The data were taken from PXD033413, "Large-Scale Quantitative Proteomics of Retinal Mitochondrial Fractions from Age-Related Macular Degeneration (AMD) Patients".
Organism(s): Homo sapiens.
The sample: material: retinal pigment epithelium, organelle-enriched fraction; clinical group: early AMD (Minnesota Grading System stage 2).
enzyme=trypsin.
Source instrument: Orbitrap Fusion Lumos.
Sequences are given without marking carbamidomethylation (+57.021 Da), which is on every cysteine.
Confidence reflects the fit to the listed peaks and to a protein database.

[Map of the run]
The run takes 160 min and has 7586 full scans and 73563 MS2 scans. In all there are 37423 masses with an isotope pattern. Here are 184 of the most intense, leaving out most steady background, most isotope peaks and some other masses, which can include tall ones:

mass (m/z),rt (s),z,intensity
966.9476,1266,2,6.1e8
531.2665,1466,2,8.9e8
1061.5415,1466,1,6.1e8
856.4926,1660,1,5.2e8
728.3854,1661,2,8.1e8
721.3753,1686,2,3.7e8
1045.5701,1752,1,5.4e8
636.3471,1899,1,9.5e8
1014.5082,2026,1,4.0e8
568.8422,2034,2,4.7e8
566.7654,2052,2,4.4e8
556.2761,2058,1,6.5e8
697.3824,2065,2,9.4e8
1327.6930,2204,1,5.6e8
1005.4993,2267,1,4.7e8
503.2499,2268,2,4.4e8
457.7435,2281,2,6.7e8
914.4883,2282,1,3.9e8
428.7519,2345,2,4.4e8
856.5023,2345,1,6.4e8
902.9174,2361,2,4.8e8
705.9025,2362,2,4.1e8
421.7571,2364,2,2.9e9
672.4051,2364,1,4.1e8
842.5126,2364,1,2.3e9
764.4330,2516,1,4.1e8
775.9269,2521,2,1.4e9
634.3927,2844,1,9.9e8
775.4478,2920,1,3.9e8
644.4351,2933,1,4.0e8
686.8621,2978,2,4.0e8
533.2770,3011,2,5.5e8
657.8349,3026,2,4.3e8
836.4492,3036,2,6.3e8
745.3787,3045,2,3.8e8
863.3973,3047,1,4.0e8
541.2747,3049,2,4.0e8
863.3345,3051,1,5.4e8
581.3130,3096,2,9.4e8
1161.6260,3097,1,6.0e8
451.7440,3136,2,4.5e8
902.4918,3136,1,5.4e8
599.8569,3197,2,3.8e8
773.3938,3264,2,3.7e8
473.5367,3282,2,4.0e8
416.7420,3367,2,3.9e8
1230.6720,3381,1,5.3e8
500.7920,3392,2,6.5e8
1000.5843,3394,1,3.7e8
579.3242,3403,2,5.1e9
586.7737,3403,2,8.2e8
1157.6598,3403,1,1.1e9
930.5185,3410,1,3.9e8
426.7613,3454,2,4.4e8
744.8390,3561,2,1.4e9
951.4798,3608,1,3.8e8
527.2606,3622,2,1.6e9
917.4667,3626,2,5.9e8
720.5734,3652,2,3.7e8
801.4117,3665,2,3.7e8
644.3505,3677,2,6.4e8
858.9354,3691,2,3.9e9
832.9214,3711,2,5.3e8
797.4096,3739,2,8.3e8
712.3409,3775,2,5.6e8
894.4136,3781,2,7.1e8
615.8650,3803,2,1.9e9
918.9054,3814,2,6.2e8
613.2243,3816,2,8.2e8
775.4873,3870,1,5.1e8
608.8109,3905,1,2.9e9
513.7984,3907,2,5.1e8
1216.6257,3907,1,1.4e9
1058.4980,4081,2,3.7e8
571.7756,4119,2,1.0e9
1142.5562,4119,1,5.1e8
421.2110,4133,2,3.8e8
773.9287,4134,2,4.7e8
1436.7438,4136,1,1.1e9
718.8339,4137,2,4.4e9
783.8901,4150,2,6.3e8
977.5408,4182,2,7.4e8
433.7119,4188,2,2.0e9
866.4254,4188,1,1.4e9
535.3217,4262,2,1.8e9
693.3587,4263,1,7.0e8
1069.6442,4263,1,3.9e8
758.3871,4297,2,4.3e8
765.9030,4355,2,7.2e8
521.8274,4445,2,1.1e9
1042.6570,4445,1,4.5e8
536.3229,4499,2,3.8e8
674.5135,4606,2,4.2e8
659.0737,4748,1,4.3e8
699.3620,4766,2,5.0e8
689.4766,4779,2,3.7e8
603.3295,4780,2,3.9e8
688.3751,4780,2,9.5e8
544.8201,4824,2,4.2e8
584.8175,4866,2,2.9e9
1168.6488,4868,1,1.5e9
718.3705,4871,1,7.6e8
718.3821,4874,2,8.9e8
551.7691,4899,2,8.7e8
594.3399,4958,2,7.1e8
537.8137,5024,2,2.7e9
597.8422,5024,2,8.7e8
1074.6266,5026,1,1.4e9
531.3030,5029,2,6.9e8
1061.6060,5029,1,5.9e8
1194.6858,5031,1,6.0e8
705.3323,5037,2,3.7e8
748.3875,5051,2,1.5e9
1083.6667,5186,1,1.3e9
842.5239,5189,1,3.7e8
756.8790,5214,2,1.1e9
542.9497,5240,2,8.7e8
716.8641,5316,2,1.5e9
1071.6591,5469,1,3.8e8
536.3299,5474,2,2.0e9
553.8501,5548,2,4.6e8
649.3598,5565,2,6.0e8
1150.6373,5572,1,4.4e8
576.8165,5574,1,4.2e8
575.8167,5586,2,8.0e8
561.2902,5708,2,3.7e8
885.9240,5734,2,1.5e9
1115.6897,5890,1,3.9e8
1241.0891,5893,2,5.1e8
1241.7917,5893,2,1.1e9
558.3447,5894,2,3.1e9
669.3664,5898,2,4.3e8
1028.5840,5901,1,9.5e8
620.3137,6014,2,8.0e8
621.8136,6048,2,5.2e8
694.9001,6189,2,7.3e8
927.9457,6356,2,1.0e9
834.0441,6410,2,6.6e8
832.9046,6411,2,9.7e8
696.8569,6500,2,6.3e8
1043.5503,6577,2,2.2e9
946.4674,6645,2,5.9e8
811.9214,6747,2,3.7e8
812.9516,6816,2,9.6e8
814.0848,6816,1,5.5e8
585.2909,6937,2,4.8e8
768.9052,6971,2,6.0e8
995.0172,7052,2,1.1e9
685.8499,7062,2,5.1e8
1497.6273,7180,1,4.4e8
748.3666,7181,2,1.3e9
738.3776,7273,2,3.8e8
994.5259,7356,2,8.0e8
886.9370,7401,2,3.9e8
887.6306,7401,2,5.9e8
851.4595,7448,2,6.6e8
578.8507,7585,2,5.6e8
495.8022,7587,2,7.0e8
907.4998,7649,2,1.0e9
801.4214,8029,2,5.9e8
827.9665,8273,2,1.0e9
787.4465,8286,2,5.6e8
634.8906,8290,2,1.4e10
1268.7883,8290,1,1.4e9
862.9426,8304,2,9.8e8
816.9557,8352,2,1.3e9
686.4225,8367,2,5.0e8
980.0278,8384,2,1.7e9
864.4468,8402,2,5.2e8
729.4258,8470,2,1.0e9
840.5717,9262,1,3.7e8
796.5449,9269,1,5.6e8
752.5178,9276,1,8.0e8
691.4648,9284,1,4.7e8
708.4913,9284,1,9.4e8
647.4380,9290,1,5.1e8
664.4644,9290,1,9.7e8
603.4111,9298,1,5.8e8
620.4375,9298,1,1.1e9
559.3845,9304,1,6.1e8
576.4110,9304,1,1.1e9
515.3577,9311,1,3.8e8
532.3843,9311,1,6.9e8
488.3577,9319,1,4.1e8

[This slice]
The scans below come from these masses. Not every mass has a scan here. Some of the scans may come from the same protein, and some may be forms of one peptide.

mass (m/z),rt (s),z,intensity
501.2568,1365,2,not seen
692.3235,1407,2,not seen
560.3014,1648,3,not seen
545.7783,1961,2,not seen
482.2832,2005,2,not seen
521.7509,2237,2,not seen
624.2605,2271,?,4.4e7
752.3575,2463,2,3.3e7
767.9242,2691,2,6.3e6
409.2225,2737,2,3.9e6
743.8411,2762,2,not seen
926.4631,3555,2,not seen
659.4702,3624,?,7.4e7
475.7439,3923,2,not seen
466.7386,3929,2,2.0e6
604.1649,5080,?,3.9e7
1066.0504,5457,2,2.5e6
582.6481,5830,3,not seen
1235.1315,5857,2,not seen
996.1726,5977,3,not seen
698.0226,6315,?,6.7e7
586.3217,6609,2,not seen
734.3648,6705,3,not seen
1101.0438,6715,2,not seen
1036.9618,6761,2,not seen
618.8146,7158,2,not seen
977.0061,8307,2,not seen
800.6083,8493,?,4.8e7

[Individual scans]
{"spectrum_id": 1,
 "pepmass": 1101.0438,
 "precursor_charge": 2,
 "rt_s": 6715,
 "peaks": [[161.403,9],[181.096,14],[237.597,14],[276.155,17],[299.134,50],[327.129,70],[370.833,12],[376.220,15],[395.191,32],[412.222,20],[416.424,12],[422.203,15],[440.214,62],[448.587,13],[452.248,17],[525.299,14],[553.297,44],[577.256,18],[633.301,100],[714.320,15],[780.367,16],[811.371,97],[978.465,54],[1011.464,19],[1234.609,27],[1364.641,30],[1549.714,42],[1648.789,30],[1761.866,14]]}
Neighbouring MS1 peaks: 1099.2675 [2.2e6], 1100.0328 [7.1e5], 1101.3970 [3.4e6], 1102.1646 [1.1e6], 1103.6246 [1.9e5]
Best candidate: TD[-18.0106]GALLVNAMFFKPHWDEK (prob. 65%); alternatively T[-18.0106]DGALLVNAMFFKPHWDEK (prob. 25%)
These differ only in where the modification sits.
Assignments, assuming the first: y2 276.155, a4 299.134, b4 327.129, b5-H2O 422.203, b5 440.214, a6 525.299, b6 553.297, y4 577.256, y5 714.320, y6 811.371, y10 1364.641, y12 1549.714, y13 1648.789, y14 1761.866

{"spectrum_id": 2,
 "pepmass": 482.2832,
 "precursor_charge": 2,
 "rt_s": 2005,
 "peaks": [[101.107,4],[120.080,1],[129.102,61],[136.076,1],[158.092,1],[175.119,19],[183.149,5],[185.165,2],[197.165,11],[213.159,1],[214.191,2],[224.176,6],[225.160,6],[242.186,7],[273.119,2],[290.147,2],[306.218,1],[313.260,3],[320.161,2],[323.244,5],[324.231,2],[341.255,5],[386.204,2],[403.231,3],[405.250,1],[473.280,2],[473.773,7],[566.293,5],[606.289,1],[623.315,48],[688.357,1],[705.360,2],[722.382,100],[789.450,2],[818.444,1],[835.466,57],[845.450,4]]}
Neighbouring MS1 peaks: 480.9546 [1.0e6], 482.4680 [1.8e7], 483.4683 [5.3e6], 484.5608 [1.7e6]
Best candidate: KLVGYLDR (prob. 99%)
Assignments: a1 101.107, immonium Y 136.076, y1-NH3 158.092, y1 175.119, int. LV-CO 185.165, int. LV 213.159, a2 214.191, b2-H2O 224.176, b2-NH3 225.160, b2 242.186, y2-NH3 273.119, y2 290.147, a3 313.260, int. VGY 320.161, b3-H2O 323.244, b3-NH3 324.231, b3 341.255, y3-NH3 386.204, y3 403.231, parent-H2O++ 473.280, parent-NH3++ 473.773, y4 566.293, y5-NH3 606.289, y5 623.315, y6-NH3 705.360, y6 722.382, b7 789.450, y7-NH3 818.444, y7 835.466

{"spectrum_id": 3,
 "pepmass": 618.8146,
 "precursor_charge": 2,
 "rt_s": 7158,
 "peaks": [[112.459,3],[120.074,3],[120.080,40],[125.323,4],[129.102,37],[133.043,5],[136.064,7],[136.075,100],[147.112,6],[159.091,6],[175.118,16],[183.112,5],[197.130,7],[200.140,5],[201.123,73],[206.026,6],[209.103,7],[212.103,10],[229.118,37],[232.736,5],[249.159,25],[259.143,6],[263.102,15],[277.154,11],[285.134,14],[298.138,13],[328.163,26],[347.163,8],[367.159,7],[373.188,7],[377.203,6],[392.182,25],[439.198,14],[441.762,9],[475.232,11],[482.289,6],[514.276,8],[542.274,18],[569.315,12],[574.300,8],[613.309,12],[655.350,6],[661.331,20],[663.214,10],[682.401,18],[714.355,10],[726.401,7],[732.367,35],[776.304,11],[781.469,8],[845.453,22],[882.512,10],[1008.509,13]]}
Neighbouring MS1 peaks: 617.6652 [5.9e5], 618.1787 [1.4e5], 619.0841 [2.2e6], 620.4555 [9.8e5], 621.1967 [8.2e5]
Best candidate: DLYLASVFHAT (prob. 99%)
Assignments: immonium F 120.080, immonium Y 136.075, a2 201.123, int. HA 209.103, b2 229.118, int. LY-CO 249.159, int. LY 277.154, int. FH 285.134, y3 328.163, b3 392.182, y4 475.232, y5 574.300, y6 661.331, y7-H2O 714.355, y7 732.367, y8 845.453, y9 1008.509

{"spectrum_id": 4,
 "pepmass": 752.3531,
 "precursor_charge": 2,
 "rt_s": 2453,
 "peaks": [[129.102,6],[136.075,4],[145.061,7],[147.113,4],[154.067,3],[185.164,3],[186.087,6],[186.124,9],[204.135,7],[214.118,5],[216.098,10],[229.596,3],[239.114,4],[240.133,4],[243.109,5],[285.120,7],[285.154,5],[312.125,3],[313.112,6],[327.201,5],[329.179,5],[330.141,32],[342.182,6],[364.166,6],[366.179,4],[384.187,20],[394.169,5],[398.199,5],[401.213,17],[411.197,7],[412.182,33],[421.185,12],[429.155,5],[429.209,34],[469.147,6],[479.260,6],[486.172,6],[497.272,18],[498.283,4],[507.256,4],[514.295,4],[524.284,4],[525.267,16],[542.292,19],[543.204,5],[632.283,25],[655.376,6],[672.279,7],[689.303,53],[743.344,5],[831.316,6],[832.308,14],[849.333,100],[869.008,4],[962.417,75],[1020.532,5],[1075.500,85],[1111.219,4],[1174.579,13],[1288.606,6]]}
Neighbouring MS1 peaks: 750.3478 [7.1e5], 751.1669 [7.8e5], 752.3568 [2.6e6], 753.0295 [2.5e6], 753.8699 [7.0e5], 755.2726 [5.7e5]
Best candidate: SGANVLICGPNGCGK (prob. 99%)
Assignments: y1-H2O 129.102, b2 145.061, y1 147.113, int. AN 186.087, y2-H2O 186.124, y2 204.135, int. NV 214.118, b3 216.098, int. GAN 243.109, int. ANV 285.154, b4-NH3 313.112, int. NVL 327.201, b4 330.141, y3 364.166, a5 401.213, b5-H2O 411.197, b5-NH3 412.182, y4 421.185, int. CGPN 429.155, b5 429.209, a6 514.295, b6-H2O 524.284, b6-NH3 525.267, b6 542.292, y6 632.283, b7 655.376, y7-NH3 672.279, y7 689.303, parent-H2O++ 743.344, y8-NH3 832.308, y8 849.333, y9 962.417, y10 1075.500, y11 1174.579, y12 1288.606

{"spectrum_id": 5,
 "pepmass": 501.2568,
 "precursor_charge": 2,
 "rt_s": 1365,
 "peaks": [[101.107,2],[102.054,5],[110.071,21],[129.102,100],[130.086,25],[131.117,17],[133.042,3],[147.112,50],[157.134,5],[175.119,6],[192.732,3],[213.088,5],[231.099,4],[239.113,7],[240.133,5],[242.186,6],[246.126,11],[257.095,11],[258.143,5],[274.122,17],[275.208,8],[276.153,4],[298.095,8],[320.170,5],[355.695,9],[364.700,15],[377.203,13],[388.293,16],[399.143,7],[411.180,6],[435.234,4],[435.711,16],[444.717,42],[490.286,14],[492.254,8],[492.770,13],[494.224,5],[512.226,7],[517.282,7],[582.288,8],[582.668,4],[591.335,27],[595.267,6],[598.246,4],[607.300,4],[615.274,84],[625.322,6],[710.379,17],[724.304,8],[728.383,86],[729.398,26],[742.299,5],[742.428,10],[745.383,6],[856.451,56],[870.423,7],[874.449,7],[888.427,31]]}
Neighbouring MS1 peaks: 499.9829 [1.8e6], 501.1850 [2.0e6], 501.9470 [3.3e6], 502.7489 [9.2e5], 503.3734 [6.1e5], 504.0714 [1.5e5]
Best candidate: ICHTLTEK (prob. 99%)
Assignments: immonium K 101.107, immonium E 102.054, immonium H 110.071, y1-H2O 129.102, y1-NH3 130.086, immonium C(cam) 133.042, y1 147.112, int. TE-H2O 213.088, int. TE 231.099, int. HT 239.113, a2 246.126, y2-H2O 258.143, b2 274.122, y2 276.153, int. CH 298.095, y6-H2O++ 355.695, y6++ 364.700, y3 377.203, int. CHT 399.143, b3 411.180, y7-H2O++ 435.711, y7++ 444.717, y4 490.286, parent-H2O++ 492.254, b4-H2O 494.224, b4 512.226, y5 591.335, b5-H2O 607.300, b5 625.322, y6-H2O 710.379, y6 728.383, y7-H2O 870.423, y7 888.427

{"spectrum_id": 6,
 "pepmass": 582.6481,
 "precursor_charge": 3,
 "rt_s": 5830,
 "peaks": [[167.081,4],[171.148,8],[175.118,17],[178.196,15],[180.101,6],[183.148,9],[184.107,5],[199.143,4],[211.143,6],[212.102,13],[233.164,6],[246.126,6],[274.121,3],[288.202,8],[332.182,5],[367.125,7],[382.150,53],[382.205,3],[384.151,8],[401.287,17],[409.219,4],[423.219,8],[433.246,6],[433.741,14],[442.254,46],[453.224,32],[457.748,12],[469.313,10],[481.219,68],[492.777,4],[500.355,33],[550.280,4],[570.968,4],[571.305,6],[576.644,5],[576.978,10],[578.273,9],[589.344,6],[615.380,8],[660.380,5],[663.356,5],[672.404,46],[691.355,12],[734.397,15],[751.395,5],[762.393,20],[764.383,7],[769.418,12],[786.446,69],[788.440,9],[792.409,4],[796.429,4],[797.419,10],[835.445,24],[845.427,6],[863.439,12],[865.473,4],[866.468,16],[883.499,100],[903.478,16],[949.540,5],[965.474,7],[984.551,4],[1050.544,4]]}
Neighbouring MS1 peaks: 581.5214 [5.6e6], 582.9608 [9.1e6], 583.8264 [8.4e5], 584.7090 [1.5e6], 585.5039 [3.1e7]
Best candidate: FD[-18.0106]HVPLATPNGDVLIR (prob. 85%); alternatively something unlisted (prob. 15%)
Assignments: y1 175.118, int. PL-CO 183.148, int. PN-CO 184.107, int. PL 211.143, int. PN 212.102, y2 288.202, b3 382.150, int. PNGD 384.151, y3 401.287, b8-H2O++ 423.219, y8-H2O++ 433.246, y8-NH3++ 433.741, y8++ 442.254, a4 453.224, b4 481.219, y9++ 492.777, y4 500.355, a5 550.280, parent-H2O+++ 576.644, parent-NH3+++ 576.978, b5 578.273, y5 615.380, a6 663.356, y6 672.404, b6 691.355, a7 734.397, b7 762.393, y7-NH3 769.418, y7 786.446, a8 835.445, b8-H2O 845.427, b8 863.439, y8-NH3 866.468, y8 883.499, y9 984.551

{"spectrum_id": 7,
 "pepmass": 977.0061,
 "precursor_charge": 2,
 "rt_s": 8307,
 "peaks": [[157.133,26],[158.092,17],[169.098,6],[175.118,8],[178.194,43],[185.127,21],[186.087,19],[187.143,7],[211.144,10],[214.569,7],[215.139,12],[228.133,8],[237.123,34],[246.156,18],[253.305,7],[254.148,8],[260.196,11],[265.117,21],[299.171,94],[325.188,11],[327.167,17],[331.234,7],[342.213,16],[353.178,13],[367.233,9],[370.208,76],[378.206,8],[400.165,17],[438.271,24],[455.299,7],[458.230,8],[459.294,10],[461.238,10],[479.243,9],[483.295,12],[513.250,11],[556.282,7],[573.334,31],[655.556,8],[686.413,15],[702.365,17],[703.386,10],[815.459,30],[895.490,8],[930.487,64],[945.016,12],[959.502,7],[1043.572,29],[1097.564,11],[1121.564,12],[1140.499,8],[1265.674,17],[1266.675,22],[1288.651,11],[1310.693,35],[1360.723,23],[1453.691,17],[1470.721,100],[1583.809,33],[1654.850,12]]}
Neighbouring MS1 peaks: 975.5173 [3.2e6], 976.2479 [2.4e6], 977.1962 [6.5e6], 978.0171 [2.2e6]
Best candidate: ALNALCD[-18.0106]GLIDELNQALK (prob. 85%); alternatively something unlisted (prob. 15%)
Assignments: a2 157.133, int. NA-CO 158.092, b2 185.127, int. NA 186.087, int. LN 228.133, y2 260.196, b3 299.171, y3 331.234, a4 342.213, b4-NH3 353.178, b4 370.208, a5 455.299, y4 459.294, b5 483.295, y5 573.334, y6 686.413, y7 815.459, y8 930.487, y9 1043.572, y12 1310.693, y13-NH3 1453.691, y13 1470.721, y14 1583.809, y15 1654.850

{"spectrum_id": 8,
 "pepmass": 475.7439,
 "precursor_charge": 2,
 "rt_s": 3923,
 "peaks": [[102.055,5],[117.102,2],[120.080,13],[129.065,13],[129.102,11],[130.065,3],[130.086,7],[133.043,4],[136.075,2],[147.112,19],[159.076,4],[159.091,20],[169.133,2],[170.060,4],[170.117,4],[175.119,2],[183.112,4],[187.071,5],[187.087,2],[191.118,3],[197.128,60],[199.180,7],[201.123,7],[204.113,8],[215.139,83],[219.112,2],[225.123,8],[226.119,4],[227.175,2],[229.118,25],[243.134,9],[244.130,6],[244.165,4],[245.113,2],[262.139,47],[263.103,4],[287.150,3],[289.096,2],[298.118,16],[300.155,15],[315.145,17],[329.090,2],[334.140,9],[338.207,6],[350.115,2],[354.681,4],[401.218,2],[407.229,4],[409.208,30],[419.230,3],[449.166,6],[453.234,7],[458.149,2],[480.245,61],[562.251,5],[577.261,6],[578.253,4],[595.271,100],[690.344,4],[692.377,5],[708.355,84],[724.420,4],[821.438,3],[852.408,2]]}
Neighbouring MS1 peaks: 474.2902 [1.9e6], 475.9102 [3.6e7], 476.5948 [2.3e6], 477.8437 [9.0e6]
Best candidate: EILDAFDK (prob. 99%)
Assignments: a1 102.055, immonium F 120.080, y1-H2O 129.102, y1-NH3 130.086, y1 147.112, int. DA-CO 159.076, int. DA 187.071, int. AF-CO 191.118, int. IL-CO 199.180, int. LD-CO 201.123, a2 215.139, int. AF 219.112, b2-H2O 225.123, int. IL 227.175, int. LD 229.118, b2 243.134, y2-H2O 244.130, y2-NH3 245.113, y2 262.139, int. FD 263.103, int. LDA 300.155, int. DAF 334.140, b3-H2O 338.207, y6++ 354.681, y3 409.208, int. DAFD 449.166, b4-H2O 453.234, y4 480.245, y5-H2O 577.261, y5 595.271, y6-H2O 690.344, y6 708.355, y7 821.438

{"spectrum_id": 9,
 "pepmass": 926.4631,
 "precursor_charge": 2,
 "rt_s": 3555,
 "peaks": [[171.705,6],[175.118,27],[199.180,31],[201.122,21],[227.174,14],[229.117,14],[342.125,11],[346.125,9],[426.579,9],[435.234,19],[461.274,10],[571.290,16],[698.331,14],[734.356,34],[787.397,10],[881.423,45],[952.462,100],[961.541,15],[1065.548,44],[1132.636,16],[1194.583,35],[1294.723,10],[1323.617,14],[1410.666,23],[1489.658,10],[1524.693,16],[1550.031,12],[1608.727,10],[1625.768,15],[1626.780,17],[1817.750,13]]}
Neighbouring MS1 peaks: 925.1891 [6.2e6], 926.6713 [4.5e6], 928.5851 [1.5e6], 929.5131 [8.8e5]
Best candidate: LITNSEEIAFYNGN[-17.0265]KR (prob. 30%); alternatively LITNSEEIAFYN[-17.0265]GNKR (prob. 30%); alternatively something unlisted (prob. 40%)
These differ only in where the modification sits.
Assignments, assuming the first: y1 175.118, a2 199.180, b2 227.174, int. SEE 346.125, y5 571.290, y6 734.356, b7 787.397, y7 881.423, y8 952.462, y9 1065.548, y10 1194.583, y11 1323.617, y12 1410.666, y13 1524.693, y14-NH3 1608.727, y14 1625.768, y14 iso1 1626.780

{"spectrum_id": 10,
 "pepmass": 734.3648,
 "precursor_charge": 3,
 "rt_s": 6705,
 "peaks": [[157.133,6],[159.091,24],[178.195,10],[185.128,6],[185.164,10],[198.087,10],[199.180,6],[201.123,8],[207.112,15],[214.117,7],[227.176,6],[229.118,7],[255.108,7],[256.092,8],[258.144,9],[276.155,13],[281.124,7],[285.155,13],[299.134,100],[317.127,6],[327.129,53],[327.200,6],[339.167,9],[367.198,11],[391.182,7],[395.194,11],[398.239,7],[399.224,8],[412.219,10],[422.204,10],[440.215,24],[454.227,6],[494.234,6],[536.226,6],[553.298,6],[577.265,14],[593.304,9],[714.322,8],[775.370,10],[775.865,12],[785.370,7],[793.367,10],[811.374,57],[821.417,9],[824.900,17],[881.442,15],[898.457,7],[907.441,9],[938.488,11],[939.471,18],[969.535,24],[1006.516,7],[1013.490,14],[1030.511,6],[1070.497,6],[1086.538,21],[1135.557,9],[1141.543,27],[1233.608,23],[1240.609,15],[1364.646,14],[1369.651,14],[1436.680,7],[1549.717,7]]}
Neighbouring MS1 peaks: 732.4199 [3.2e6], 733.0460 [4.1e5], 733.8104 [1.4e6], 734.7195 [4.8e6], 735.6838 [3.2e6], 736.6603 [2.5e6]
Best candidate: TD[-18.0106]GALLVNAMFFKPHWDEK (prob. 65%); alternatively T[-18.0106]DGALLVNAMFFKPHWDEK (prob. 25%)
These differ only in where the modification sits.
Assignments, assuming the first: int. AL-CO 157.133, immonium W 159.091, int. AL 185.128, int. LL-CO 199.180, int. VN 214.117, int. LL 227.176, b3 256.092, y2-H2O 258.144, y2 276.155, int. VNA 285.155, a4 299.134, int. NAM 317.127, b4 327.129, int. LVN 327.200, int. D[-18.0106]GAL 339.167, y3 391.182, int. LVNA 398.239, a5 412.219, b5-H2O 422.204, b5 440.215, int. PHWD 536.226, b6 553.298, y4 577.265, y5 714.322, y12++ 775.370, y12++ iso1 775.865, y6-H2O 793.367, y6 811.374, y13++ 824.900, y14++ 881.442, y7 939.471, y8 1086.538, y9 1233.608, y10 1364.646, y12 1549.717

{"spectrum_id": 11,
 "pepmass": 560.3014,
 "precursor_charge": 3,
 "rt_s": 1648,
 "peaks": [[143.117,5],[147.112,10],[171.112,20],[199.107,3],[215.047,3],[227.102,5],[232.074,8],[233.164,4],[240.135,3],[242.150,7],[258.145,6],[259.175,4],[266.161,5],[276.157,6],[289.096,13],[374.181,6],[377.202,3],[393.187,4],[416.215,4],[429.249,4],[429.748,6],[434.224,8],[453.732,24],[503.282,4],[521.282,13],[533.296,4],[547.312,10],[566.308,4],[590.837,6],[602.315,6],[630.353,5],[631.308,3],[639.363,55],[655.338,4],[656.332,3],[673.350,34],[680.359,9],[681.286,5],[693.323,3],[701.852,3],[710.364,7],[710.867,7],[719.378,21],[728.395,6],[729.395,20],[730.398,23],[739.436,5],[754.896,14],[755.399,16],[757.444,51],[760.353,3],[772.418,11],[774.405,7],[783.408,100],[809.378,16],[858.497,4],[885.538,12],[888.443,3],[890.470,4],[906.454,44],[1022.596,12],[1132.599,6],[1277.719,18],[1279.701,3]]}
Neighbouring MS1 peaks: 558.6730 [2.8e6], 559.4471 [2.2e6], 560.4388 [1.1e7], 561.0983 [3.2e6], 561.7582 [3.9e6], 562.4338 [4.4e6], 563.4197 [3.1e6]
Best candidate: IGACPSAHKPLLGTEK (prob. 99%)
Assignments: a2 143.117, y1 147.112, b2 171.112, int. AC 232.074, b3 242.150, y2-H2O 258.145, int. HK 266.161, y2 276.157, int. GAC 289.096, y3 377.202, int. PSAH 393.187, y4-H2O 416.215, y4 434.224, int. PSAHK 521.282, y5 547.312, y11++ 590.837, y12-H2O++ 630.353, y12++ 639.363, y13-NH3++ 710.867, y13++ 719.378, y7-H2O 739.436, y14++ 754.896, y14++ iso1 755.399, y7 757.444, y15-H2O++ 774.405, y15++ 783.408, y8 885.538, y9 1022.596, b11 1132.599, y12 1277.719

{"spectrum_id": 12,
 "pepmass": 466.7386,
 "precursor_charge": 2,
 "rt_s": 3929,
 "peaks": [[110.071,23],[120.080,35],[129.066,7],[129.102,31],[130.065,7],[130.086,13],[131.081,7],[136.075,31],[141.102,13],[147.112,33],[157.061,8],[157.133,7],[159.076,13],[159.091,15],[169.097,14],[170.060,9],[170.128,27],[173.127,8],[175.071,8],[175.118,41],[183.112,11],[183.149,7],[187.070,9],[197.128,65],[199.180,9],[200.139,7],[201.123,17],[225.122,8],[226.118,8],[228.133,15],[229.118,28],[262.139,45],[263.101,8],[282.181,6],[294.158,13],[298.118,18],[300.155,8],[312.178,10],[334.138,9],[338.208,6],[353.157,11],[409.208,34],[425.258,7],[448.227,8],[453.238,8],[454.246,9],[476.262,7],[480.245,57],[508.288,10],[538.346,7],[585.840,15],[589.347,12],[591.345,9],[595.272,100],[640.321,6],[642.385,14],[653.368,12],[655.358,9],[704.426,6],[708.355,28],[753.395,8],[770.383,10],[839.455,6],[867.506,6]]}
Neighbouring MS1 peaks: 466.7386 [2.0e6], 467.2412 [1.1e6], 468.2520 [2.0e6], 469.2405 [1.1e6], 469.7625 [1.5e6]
Compared with scan 8, the neutral mass is about 18.01 Da lighter. Recurring here: that scan's y1, y2, y3, y4, y5 and y6. Shifted by that mass: scan 8's b2 to 225.122.
Best candidate: [-18.0106]-EILDAFDK (prob. 75%); alternatively something unlisted (prob. 25%)
Assignments: immonium F 120.080, y1-H2O 129.102, y1-NH3 130.086, y1 147.112, int. DA-CO 159.076, int. DA 187.070, a2 197.128, int. LD-CO 201.123, b2 225.122, int. LD 229.118, y2 262.139, int. FD 263.101, int. LDA 300.155, int. DAF 334.138, b3 338.208, y3 409.208, b4 453.238, y4 480.245, y5 595.272, y6 708.355

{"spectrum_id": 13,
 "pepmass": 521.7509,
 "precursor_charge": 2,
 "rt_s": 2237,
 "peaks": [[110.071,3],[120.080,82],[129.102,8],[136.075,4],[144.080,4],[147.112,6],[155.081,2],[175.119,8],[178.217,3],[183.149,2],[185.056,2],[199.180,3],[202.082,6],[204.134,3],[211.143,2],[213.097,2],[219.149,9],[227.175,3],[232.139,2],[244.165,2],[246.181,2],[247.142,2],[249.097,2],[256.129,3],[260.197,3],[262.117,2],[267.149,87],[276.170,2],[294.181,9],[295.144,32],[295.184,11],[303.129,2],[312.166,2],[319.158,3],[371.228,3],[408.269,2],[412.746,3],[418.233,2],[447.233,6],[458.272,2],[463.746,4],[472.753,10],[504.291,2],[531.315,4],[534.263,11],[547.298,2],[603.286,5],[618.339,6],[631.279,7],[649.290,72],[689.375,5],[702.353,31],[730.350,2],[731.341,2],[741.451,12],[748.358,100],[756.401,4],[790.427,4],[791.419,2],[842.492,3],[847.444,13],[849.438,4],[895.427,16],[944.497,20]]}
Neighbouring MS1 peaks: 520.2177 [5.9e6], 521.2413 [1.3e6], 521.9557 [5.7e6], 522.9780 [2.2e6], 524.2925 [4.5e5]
Best candidate: FFVS[+27.9949]SSQGR (prob. 90%)
Assignments: immonium F 120.080, y1 175.119, int. FV-CO 219.149, y2 232.139, int. FV 247.142, a2 267.149, b2 295.144, int. SSQ 303.129, y4 447.233, y5 534.263, y6-H2O 631.279, y6 649.290, y7-H2O 730.350, y7 748.358, y8 895.427

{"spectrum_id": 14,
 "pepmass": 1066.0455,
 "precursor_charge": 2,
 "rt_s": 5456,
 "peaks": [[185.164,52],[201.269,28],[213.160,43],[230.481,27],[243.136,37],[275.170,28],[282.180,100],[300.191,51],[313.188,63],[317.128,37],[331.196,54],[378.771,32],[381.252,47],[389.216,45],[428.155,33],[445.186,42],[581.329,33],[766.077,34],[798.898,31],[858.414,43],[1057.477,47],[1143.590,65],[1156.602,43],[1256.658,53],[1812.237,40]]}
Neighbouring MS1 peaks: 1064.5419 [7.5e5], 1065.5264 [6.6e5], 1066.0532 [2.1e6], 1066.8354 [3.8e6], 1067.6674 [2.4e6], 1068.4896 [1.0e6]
Best candidate: VLSVCSSNKPAIVEAGGMQAL (prob. 90%)
Assignments: a2 185.164, b2 213.160, b3-H2O 282.180, b3 300.191, y3-H2O 313.188, int. GMQ 317.128, y3 331.196, b4-H2O 381.252, int. PAIVEA 581.329, b11 1143.590, y12 1156.602, b12 1256.658

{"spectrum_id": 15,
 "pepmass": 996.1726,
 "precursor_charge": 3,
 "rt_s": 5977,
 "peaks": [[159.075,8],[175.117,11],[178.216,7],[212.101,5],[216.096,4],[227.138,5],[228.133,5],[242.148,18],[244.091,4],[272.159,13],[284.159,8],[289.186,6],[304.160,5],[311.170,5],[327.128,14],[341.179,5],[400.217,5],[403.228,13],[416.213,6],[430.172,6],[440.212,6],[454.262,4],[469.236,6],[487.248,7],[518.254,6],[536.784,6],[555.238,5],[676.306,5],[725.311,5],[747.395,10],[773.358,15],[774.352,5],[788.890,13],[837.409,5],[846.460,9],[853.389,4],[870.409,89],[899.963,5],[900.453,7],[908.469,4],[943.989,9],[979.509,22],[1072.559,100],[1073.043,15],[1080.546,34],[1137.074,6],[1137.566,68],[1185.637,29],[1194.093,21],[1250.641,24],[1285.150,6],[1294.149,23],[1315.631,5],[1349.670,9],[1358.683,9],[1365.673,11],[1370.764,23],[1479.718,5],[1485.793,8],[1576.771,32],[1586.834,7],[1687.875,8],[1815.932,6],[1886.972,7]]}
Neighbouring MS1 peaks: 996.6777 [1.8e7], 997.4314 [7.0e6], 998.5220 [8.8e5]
Best candidate: SALQSINEWAAQTTDGKLPEVTKDVER (prob. 99%)
Assignments: b2 159.075, y1 175.117, int. QS 216.096, int. IN 228.133, int. LQ 242.148, int. NE 244.091, b3 272.159, y2 304.160, b4 400.217, y3 403.228, int. NEW 430.172, b5-H2O 469.236, b5 487.248, y4 518.254, y9++ 536.784, y6 747.395, y7 846.460, y16-NH3++ 899.963, y16++ 908.469, y17++ 943.989, y18++ 979.509, y9 1072.559, y20++ 1137.074, y10 1185.637, y21++ 1194.093, y22++ 1250.641, y23-H2O++ 1285.150, y23++ 1294.149, y24-NH3++ 1349.670, y12 1370.764, y13 1485.793, y14 1586.834, y15 1687.875, y16 1815.932, y17 1886.972
Likely also present: TSLNPNDLGPLPPGWEER, 2+, precursor 996.49. Ions: b4 416.213, y5 676.306, y6 773.358, y7 870.409, y9 1080.546, y10 1137.566, y12 1365.673, y13 1479.718, y14 1576.771

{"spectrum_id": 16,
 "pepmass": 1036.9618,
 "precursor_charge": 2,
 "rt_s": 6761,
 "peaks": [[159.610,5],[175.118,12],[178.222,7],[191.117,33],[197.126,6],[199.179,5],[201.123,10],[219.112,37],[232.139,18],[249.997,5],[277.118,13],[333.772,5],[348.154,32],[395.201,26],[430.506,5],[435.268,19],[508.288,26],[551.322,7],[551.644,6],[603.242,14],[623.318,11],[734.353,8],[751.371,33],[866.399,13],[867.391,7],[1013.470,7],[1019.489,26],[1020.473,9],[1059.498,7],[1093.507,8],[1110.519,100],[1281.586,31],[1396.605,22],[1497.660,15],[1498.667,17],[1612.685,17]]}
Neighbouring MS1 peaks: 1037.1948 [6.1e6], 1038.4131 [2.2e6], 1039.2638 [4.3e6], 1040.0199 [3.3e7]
Best candidate: AFELDTDGNPFDQDIYGR (prob. 99%)
Assignments: y1 175.118, a2 191.117, b2 219.112, y2 232.139, int. FE 277.118, b3 348.154, y3 395.201, y4 508.288, int. PFDQD 603.242, y5 623.318, y6-NH3 734.353, y6 751.371, y7 866.399, y8 1013.470, y9-NH3 1093.507, y9 1110.519, y11 1281.586, y12 1396.605, y13 1497.660, y13 iso1 1498.667, y14 1612.685

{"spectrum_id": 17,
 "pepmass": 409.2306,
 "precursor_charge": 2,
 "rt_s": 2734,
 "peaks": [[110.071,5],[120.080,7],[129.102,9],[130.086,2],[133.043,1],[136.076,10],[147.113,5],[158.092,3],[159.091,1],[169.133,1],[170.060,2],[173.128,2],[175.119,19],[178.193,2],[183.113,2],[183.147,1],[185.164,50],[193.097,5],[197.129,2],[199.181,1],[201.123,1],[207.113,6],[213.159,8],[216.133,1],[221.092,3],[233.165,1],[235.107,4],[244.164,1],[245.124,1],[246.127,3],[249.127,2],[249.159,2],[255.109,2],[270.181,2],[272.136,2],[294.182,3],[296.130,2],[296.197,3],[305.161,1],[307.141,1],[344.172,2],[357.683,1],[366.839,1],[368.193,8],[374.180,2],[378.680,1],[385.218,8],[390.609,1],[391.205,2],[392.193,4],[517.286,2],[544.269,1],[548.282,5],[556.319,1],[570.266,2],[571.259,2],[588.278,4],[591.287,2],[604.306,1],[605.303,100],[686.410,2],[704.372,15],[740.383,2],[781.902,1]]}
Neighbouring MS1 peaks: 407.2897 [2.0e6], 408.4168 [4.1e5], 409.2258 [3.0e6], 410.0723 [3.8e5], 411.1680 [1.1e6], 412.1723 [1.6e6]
Best candidate: LVGYLD[-18.0106]R (prob. 90%)
Assignments: immonium Y 136.076, y1-NH3 158.092, y1 175.119, a2 185.164, int. GY-CO 193.097, b2 213.159, int. GY 221.092, y2-NH3 255.109, b3 270.181, y2 272.136, y3-NH3 368.193, y3 385.218, y4 548.282, y5-NH3 588.278, y5 605.303, y6 704.372

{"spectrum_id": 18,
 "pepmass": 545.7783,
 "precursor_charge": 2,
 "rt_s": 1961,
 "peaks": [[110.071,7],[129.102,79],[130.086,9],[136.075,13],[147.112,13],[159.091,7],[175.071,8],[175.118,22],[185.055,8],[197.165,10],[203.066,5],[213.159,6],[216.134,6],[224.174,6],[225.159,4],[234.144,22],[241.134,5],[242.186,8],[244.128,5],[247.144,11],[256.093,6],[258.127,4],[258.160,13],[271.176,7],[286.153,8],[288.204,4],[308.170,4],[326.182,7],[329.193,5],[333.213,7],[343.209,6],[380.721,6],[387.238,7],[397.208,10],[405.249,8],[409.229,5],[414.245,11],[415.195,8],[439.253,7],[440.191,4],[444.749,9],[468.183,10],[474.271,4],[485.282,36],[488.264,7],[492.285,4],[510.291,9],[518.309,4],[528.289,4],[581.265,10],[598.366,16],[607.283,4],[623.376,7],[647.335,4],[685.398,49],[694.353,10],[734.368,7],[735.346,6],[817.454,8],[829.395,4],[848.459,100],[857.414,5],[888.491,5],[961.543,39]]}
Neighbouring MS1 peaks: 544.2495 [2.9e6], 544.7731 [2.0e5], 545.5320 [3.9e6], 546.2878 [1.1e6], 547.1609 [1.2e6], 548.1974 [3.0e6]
Best candidate: DSAGHILYSK (prob. 99%)
Assignments: immonium H 110.071, y1-H2O 129.102, y1-NH3 130.086, immonium Y 136.075, y1 147.112, a2 175.071, b2-H2O 185.055, b2 203.066, y2-H2O 216.134, y2 234.144, b3-H2O 256.093, int. GHI 308.170, y6++ 380.721, y3 397.208, y7++ 409.229, y8++ 444.749, b5 468.183, y9++ 488.264, y4-H2O 492.285, y4 510.291, b6 581.265, y5 623.376, b7 694.353, y7 817.454, b8 857.414, y8 888.491

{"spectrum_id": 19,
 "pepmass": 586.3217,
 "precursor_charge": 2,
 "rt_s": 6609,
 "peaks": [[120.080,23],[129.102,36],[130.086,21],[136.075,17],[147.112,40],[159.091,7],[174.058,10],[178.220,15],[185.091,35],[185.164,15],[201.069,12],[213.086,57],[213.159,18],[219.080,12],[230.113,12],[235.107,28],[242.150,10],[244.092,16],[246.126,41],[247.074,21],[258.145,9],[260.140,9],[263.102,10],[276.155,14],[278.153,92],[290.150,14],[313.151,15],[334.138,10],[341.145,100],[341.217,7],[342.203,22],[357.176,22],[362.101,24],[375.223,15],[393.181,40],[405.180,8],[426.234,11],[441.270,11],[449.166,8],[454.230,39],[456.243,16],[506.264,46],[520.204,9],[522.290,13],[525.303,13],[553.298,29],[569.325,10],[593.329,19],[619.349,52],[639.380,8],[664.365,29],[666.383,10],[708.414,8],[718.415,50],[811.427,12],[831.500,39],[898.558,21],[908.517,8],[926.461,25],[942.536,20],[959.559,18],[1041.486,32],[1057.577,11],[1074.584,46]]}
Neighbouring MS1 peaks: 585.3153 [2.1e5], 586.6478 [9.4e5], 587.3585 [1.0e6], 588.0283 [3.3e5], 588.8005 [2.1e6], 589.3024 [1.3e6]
Best candidate: PDQLVILDMK (prob. 99%)
Assignments: y1-H2O 129.102, y1-NH3 130.086, y1 147.112, a2 185.091, int. LV-CO 185.164, b2 213.086, int. LV 213.159, int. DM-CO 219.080, int. QL 242.150, int. DQ 244.092, int. DM 247.074, y2-H2O 260.140, y2 278.153, a3 313.151, b3 341.145, int. QLV 341.217, int. ILD 342.203, int. DQL 357.176, y3 393.181, a4 426.234, int. VILD 441.270, b4 454.230, int. DQLV 456.243, y4 506.264, a5 525.303, b5 553.298, y5 619.349, b6 666.383, y6 718.415, y7 831.500, y8-NH3 942.536, y8 959.559, y9 1074.584

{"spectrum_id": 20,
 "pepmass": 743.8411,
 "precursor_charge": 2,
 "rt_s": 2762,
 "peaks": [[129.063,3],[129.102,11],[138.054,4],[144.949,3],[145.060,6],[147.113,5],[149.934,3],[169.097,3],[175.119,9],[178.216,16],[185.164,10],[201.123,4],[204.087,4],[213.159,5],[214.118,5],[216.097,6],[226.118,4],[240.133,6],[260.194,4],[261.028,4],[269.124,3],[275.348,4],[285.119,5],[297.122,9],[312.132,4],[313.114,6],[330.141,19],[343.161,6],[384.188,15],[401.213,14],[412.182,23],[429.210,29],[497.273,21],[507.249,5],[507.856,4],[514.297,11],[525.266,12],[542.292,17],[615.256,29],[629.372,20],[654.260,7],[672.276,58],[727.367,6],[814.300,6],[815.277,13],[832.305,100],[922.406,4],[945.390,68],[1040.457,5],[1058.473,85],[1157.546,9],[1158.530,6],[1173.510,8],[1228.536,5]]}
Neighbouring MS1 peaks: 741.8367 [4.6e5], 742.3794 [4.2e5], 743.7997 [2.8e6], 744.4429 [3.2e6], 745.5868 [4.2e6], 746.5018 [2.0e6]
Compared with scan 4, this peptide measures about 17.02 Da lighter. Recurring here: scan 4's b2, b3, b4, b5, b6 and y1. Moved by the same mass: scan 4's y6 to 615.256, y7 to 672.276, y8 to 832.305, y9 to 945.390, y10 to 1058.473.
Best candidate: SGANVLICGPN[-17.0265]GCGK (prob. 65%); alternatively something unlisted (prob. 35%)
Assignments: y1-H2O 129.102, b2 145.060, y1 147.113, int. VL-CO 185.164, int. VL 213.159, int. NV 214.118, b3 216.097, b4-H2O 312.132, b4-NH3 313.114, b4 330.141, a5 401.213, b5-NH3 412.182, b5 429.210, a6 514.297, b6-NH3 525.266, b6 542.292, y6 615.256, y7 672.276, y8-NH3 815.277, y8 832.305, y9 945.390, y10 1058.473, y11 1157.546

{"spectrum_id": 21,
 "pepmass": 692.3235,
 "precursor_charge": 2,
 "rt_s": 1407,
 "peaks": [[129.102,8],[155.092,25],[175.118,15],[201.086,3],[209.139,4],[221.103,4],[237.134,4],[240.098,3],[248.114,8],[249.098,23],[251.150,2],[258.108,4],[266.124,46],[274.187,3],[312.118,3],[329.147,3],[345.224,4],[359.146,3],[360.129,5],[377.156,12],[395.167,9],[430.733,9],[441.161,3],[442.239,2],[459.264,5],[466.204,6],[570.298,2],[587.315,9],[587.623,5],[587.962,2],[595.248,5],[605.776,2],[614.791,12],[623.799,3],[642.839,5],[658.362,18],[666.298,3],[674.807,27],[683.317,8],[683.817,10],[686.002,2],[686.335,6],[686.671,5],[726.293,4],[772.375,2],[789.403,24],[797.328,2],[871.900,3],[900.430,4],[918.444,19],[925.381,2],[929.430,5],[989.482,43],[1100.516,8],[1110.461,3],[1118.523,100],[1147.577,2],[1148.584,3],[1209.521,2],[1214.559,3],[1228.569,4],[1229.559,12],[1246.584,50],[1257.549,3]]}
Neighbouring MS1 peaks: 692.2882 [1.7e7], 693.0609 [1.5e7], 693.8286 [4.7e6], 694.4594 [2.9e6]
Best candidate: HQEAEMAQNAVR (prob. 99%)
Assignments: y1 175.118, int. EA 201.086, int. QE-H2O 240.098, b2-H2O 248.114, b2-NH3 249.098, int. QE 258.108, b2 266.124, y2 274.187, int. QEA 329.147, y3 345.224, b3-H2O 377.156, b3 395.167, y4-NH3 442.239, y4 459.264, b4 466.204, y5-NH3 570.298, b5 595.248, y11-H2O++ 614.791, y11++ 623.799, y6 658.362, parent-H2O++ 683.317, parent-NH3++ 683.817, b6 726.293, y7-NH3 772.375, y7 789.403, b7 797.328, y8-H2O 900.430, y8 918.444, b8 925.381, y9 989.482, y10-H2O 1100.516, b10 1110.461, y10 1118.523, b11 1209.521, y11-H2O 1228.569, y11-NH3 1229.559, y11 1246.584

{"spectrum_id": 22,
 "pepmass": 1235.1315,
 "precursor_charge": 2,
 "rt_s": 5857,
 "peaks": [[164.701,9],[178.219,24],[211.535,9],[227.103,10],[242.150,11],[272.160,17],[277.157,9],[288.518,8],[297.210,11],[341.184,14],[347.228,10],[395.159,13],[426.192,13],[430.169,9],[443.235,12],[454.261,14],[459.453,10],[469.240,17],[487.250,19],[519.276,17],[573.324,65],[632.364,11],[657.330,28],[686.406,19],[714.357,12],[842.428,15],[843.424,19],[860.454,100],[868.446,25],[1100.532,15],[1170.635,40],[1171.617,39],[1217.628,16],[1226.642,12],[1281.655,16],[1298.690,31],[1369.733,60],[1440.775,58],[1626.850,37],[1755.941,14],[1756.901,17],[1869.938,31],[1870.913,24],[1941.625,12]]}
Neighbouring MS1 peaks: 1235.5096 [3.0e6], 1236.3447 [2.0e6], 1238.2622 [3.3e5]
Best candidate: SALQSINEWAAQTTD[-18.0106]GKLPEVTK (prob. 50%); alternatively SALQSINEWAAQT[-18.0106]TDGKLPEVTK (prob. 20%); alternatively SALQSINEWAAQTT[-18.0106]DGKLPEVTK (prob. 20%); alternatively something unlisted (prob. 10%)
These differ only in where the modification sits.
Assignments, assuming the first: int. PE 227.103, int. LQ 242.150, b3 272.160, y3 347.228, int. NEW 430.169, b5-H2O 469.240, b5 487.250, y5 573.324, y6 686.406, b8 843.424, b10 1100.532, y11 1170.635, y12-NH3 1281.655, y12 1298.690, y13 1369.733, y14 1440.775, y15 1626.850, y17 1869.938

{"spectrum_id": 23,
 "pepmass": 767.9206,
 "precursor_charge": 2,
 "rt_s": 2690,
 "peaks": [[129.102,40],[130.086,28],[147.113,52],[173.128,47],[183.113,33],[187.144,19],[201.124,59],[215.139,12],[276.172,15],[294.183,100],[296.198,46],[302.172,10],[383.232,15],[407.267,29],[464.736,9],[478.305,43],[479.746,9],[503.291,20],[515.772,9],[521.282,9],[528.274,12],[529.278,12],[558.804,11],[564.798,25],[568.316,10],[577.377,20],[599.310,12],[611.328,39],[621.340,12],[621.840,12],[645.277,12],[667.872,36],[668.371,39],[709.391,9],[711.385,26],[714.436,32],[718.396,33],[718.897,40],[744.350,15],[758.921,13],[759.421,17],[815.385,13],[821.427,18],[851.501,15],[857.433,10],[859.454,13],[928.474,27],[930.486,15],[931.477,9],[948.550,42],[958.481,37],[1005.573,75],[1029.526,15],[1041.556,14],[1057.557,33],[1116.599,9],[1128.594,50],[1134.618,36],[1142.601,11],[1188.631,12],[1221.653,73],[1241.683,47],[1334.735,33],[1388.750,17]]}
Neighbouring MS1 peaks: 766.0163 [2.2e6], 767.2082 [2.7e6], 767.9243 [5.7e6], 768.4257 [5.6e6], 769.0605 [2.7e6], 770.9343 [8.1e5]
Best candidate: VTLSEGPHHVALFK (prob. 99%)
Assignments: y1-H2O 129.102, y1-NH3 130.086, y1 147.113, a2 173.128, b2-H2O 183.113, int. TL-CO 187.144, b2 201.124, int. TL 215.139, y2-H2O 276.172, y2 294.183, b3-H2O 296.198, int. TLS 302.172, b4-H2O 383.232, y3 407.267, y4 478.305, b9++ 479.746, y9++ 503.291, b10++ 529.278, y10-H2O++ 558.804, b11++ 564.798, y5 577.377, y11++ 611.328, b12++ 621.340, b12++ iso1 621.840, y12++ 667.872, y12++ iso1 668.371, y13-H2O++ 709.391, y6 714.436, y13++ 718.396, y13++ iso1 718.897, parent-H2O++ 758.921, parent-NH3++ 759.421, b8 821.427, y7 851.501, a9 930.486, y8 948.550, b9 958.481, y9 1005.573, b10 1057.557, y10-H2O 1116.599, b11 1128.594, y10 1134.618, y11 1221.653, b12 1241.683, y12 1334.735, b13 1388.750

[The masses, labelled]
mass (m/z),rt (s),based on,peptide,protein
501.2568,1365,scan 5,ICHTLTEK,TMEM98
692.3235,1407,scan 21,HQEAEMAQNAVR,CTNNB1
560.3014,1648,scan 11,IGACPSAHKPLLGTEK,PSAP
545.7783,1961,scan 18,DSAGHILYSK,TMED10
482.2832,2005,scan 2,KLVGYLDR,PSAP
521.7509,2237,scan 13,FFVS[+27.9949]SSQGR,BSG
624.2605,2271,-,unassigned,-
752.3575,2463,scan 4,SGANVLICGPNGCGK,ABCD3
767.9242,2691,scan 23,VTLSEGPHHVALFK,OPA1
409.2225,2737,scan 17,LVGYLD[-18.0106]R,PSAP
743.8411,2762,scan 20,SGANVLICGPN[-17.0265]GCGK (uncertain),"ABCD3, if the peptide is right"
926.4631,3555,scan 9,LITNSEEIAFYNGN[-17.0265]KR (only a guess),"ABCD3, if the peptide is right"
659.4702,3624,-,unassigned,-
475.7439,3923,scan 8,EILDAFDK,PSAP
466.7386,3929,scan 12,[-18.0106]-EILDAFDK (uncertain),"PSAP, if the peptide is right"
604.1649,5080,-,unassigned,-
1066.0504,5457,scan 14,VLSVCSSNKPAIVEAGGMQAL,CTNNB1
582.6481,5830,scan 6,FD[-18.0106]HVPLATPNGDVLIR,ABCD3
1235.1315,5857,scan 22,SALQSINEWAAQTTD[-18.0106]GKLPEVTK (site uncertain),SERPINH1
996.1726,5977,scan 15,SALQSINEWAAQTTDGKLPEVTKDVER,SERPINH1
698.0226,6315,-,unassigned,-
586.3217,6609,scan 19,PDQLVILDMK,TMED10
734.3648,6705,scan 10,TD[-18.0106]GALLVNAMFFKPHWDEK (site uncertain),SERPINH1
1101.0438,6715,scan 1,TD[-18.0106]GALLVNAMFFKPHWDEK (site uncertain),SERPINH1
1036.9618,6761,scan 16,AFELDTDGNPFDQDIYGR,SERPINH1
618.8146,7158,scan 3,DLYLASVFHAT,SERPINH1
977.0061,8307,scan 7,ALNALCD[-18.0106]GLIDELNQALK,ECHS1
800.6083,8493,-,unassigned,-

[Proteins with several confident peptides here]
- Scans 1, 3, 10, 15, 16 and 22: 5 peptides of Serpin H1 (SERPINH1, P50454). These scans cover residues 168-213 and 345-373 of its 418 residues.
- Scans 2, 8, 11 and 17: 4 peptides of Prosaposin (PSAP, P07602). These scans cover residues 337-344, 414-421 and 479-494 of its 524 residues. Scan 12 may belong here too.
- Scans 4 and 6: 2 peptides of ATP-binding cassette sub-family D member 3 (ABCD3, P28288). These scans cover residues 442-457 and 465-479 of its 659 residues. Scans 9 and 20 may belong here too.
- Scans 14 and 21: 2 peptides of Catenin beta-1 (CTNNB1, P35222). These scans cover residues 346-366 and 475-486 of its 781 residues.
- Scans 18 and 19: 2 peptides of Transmembrane emp24 domain-containing protein 10 (TMED10, P49755). These scans cover residues 78-87 and 118-127 of its 219 residues.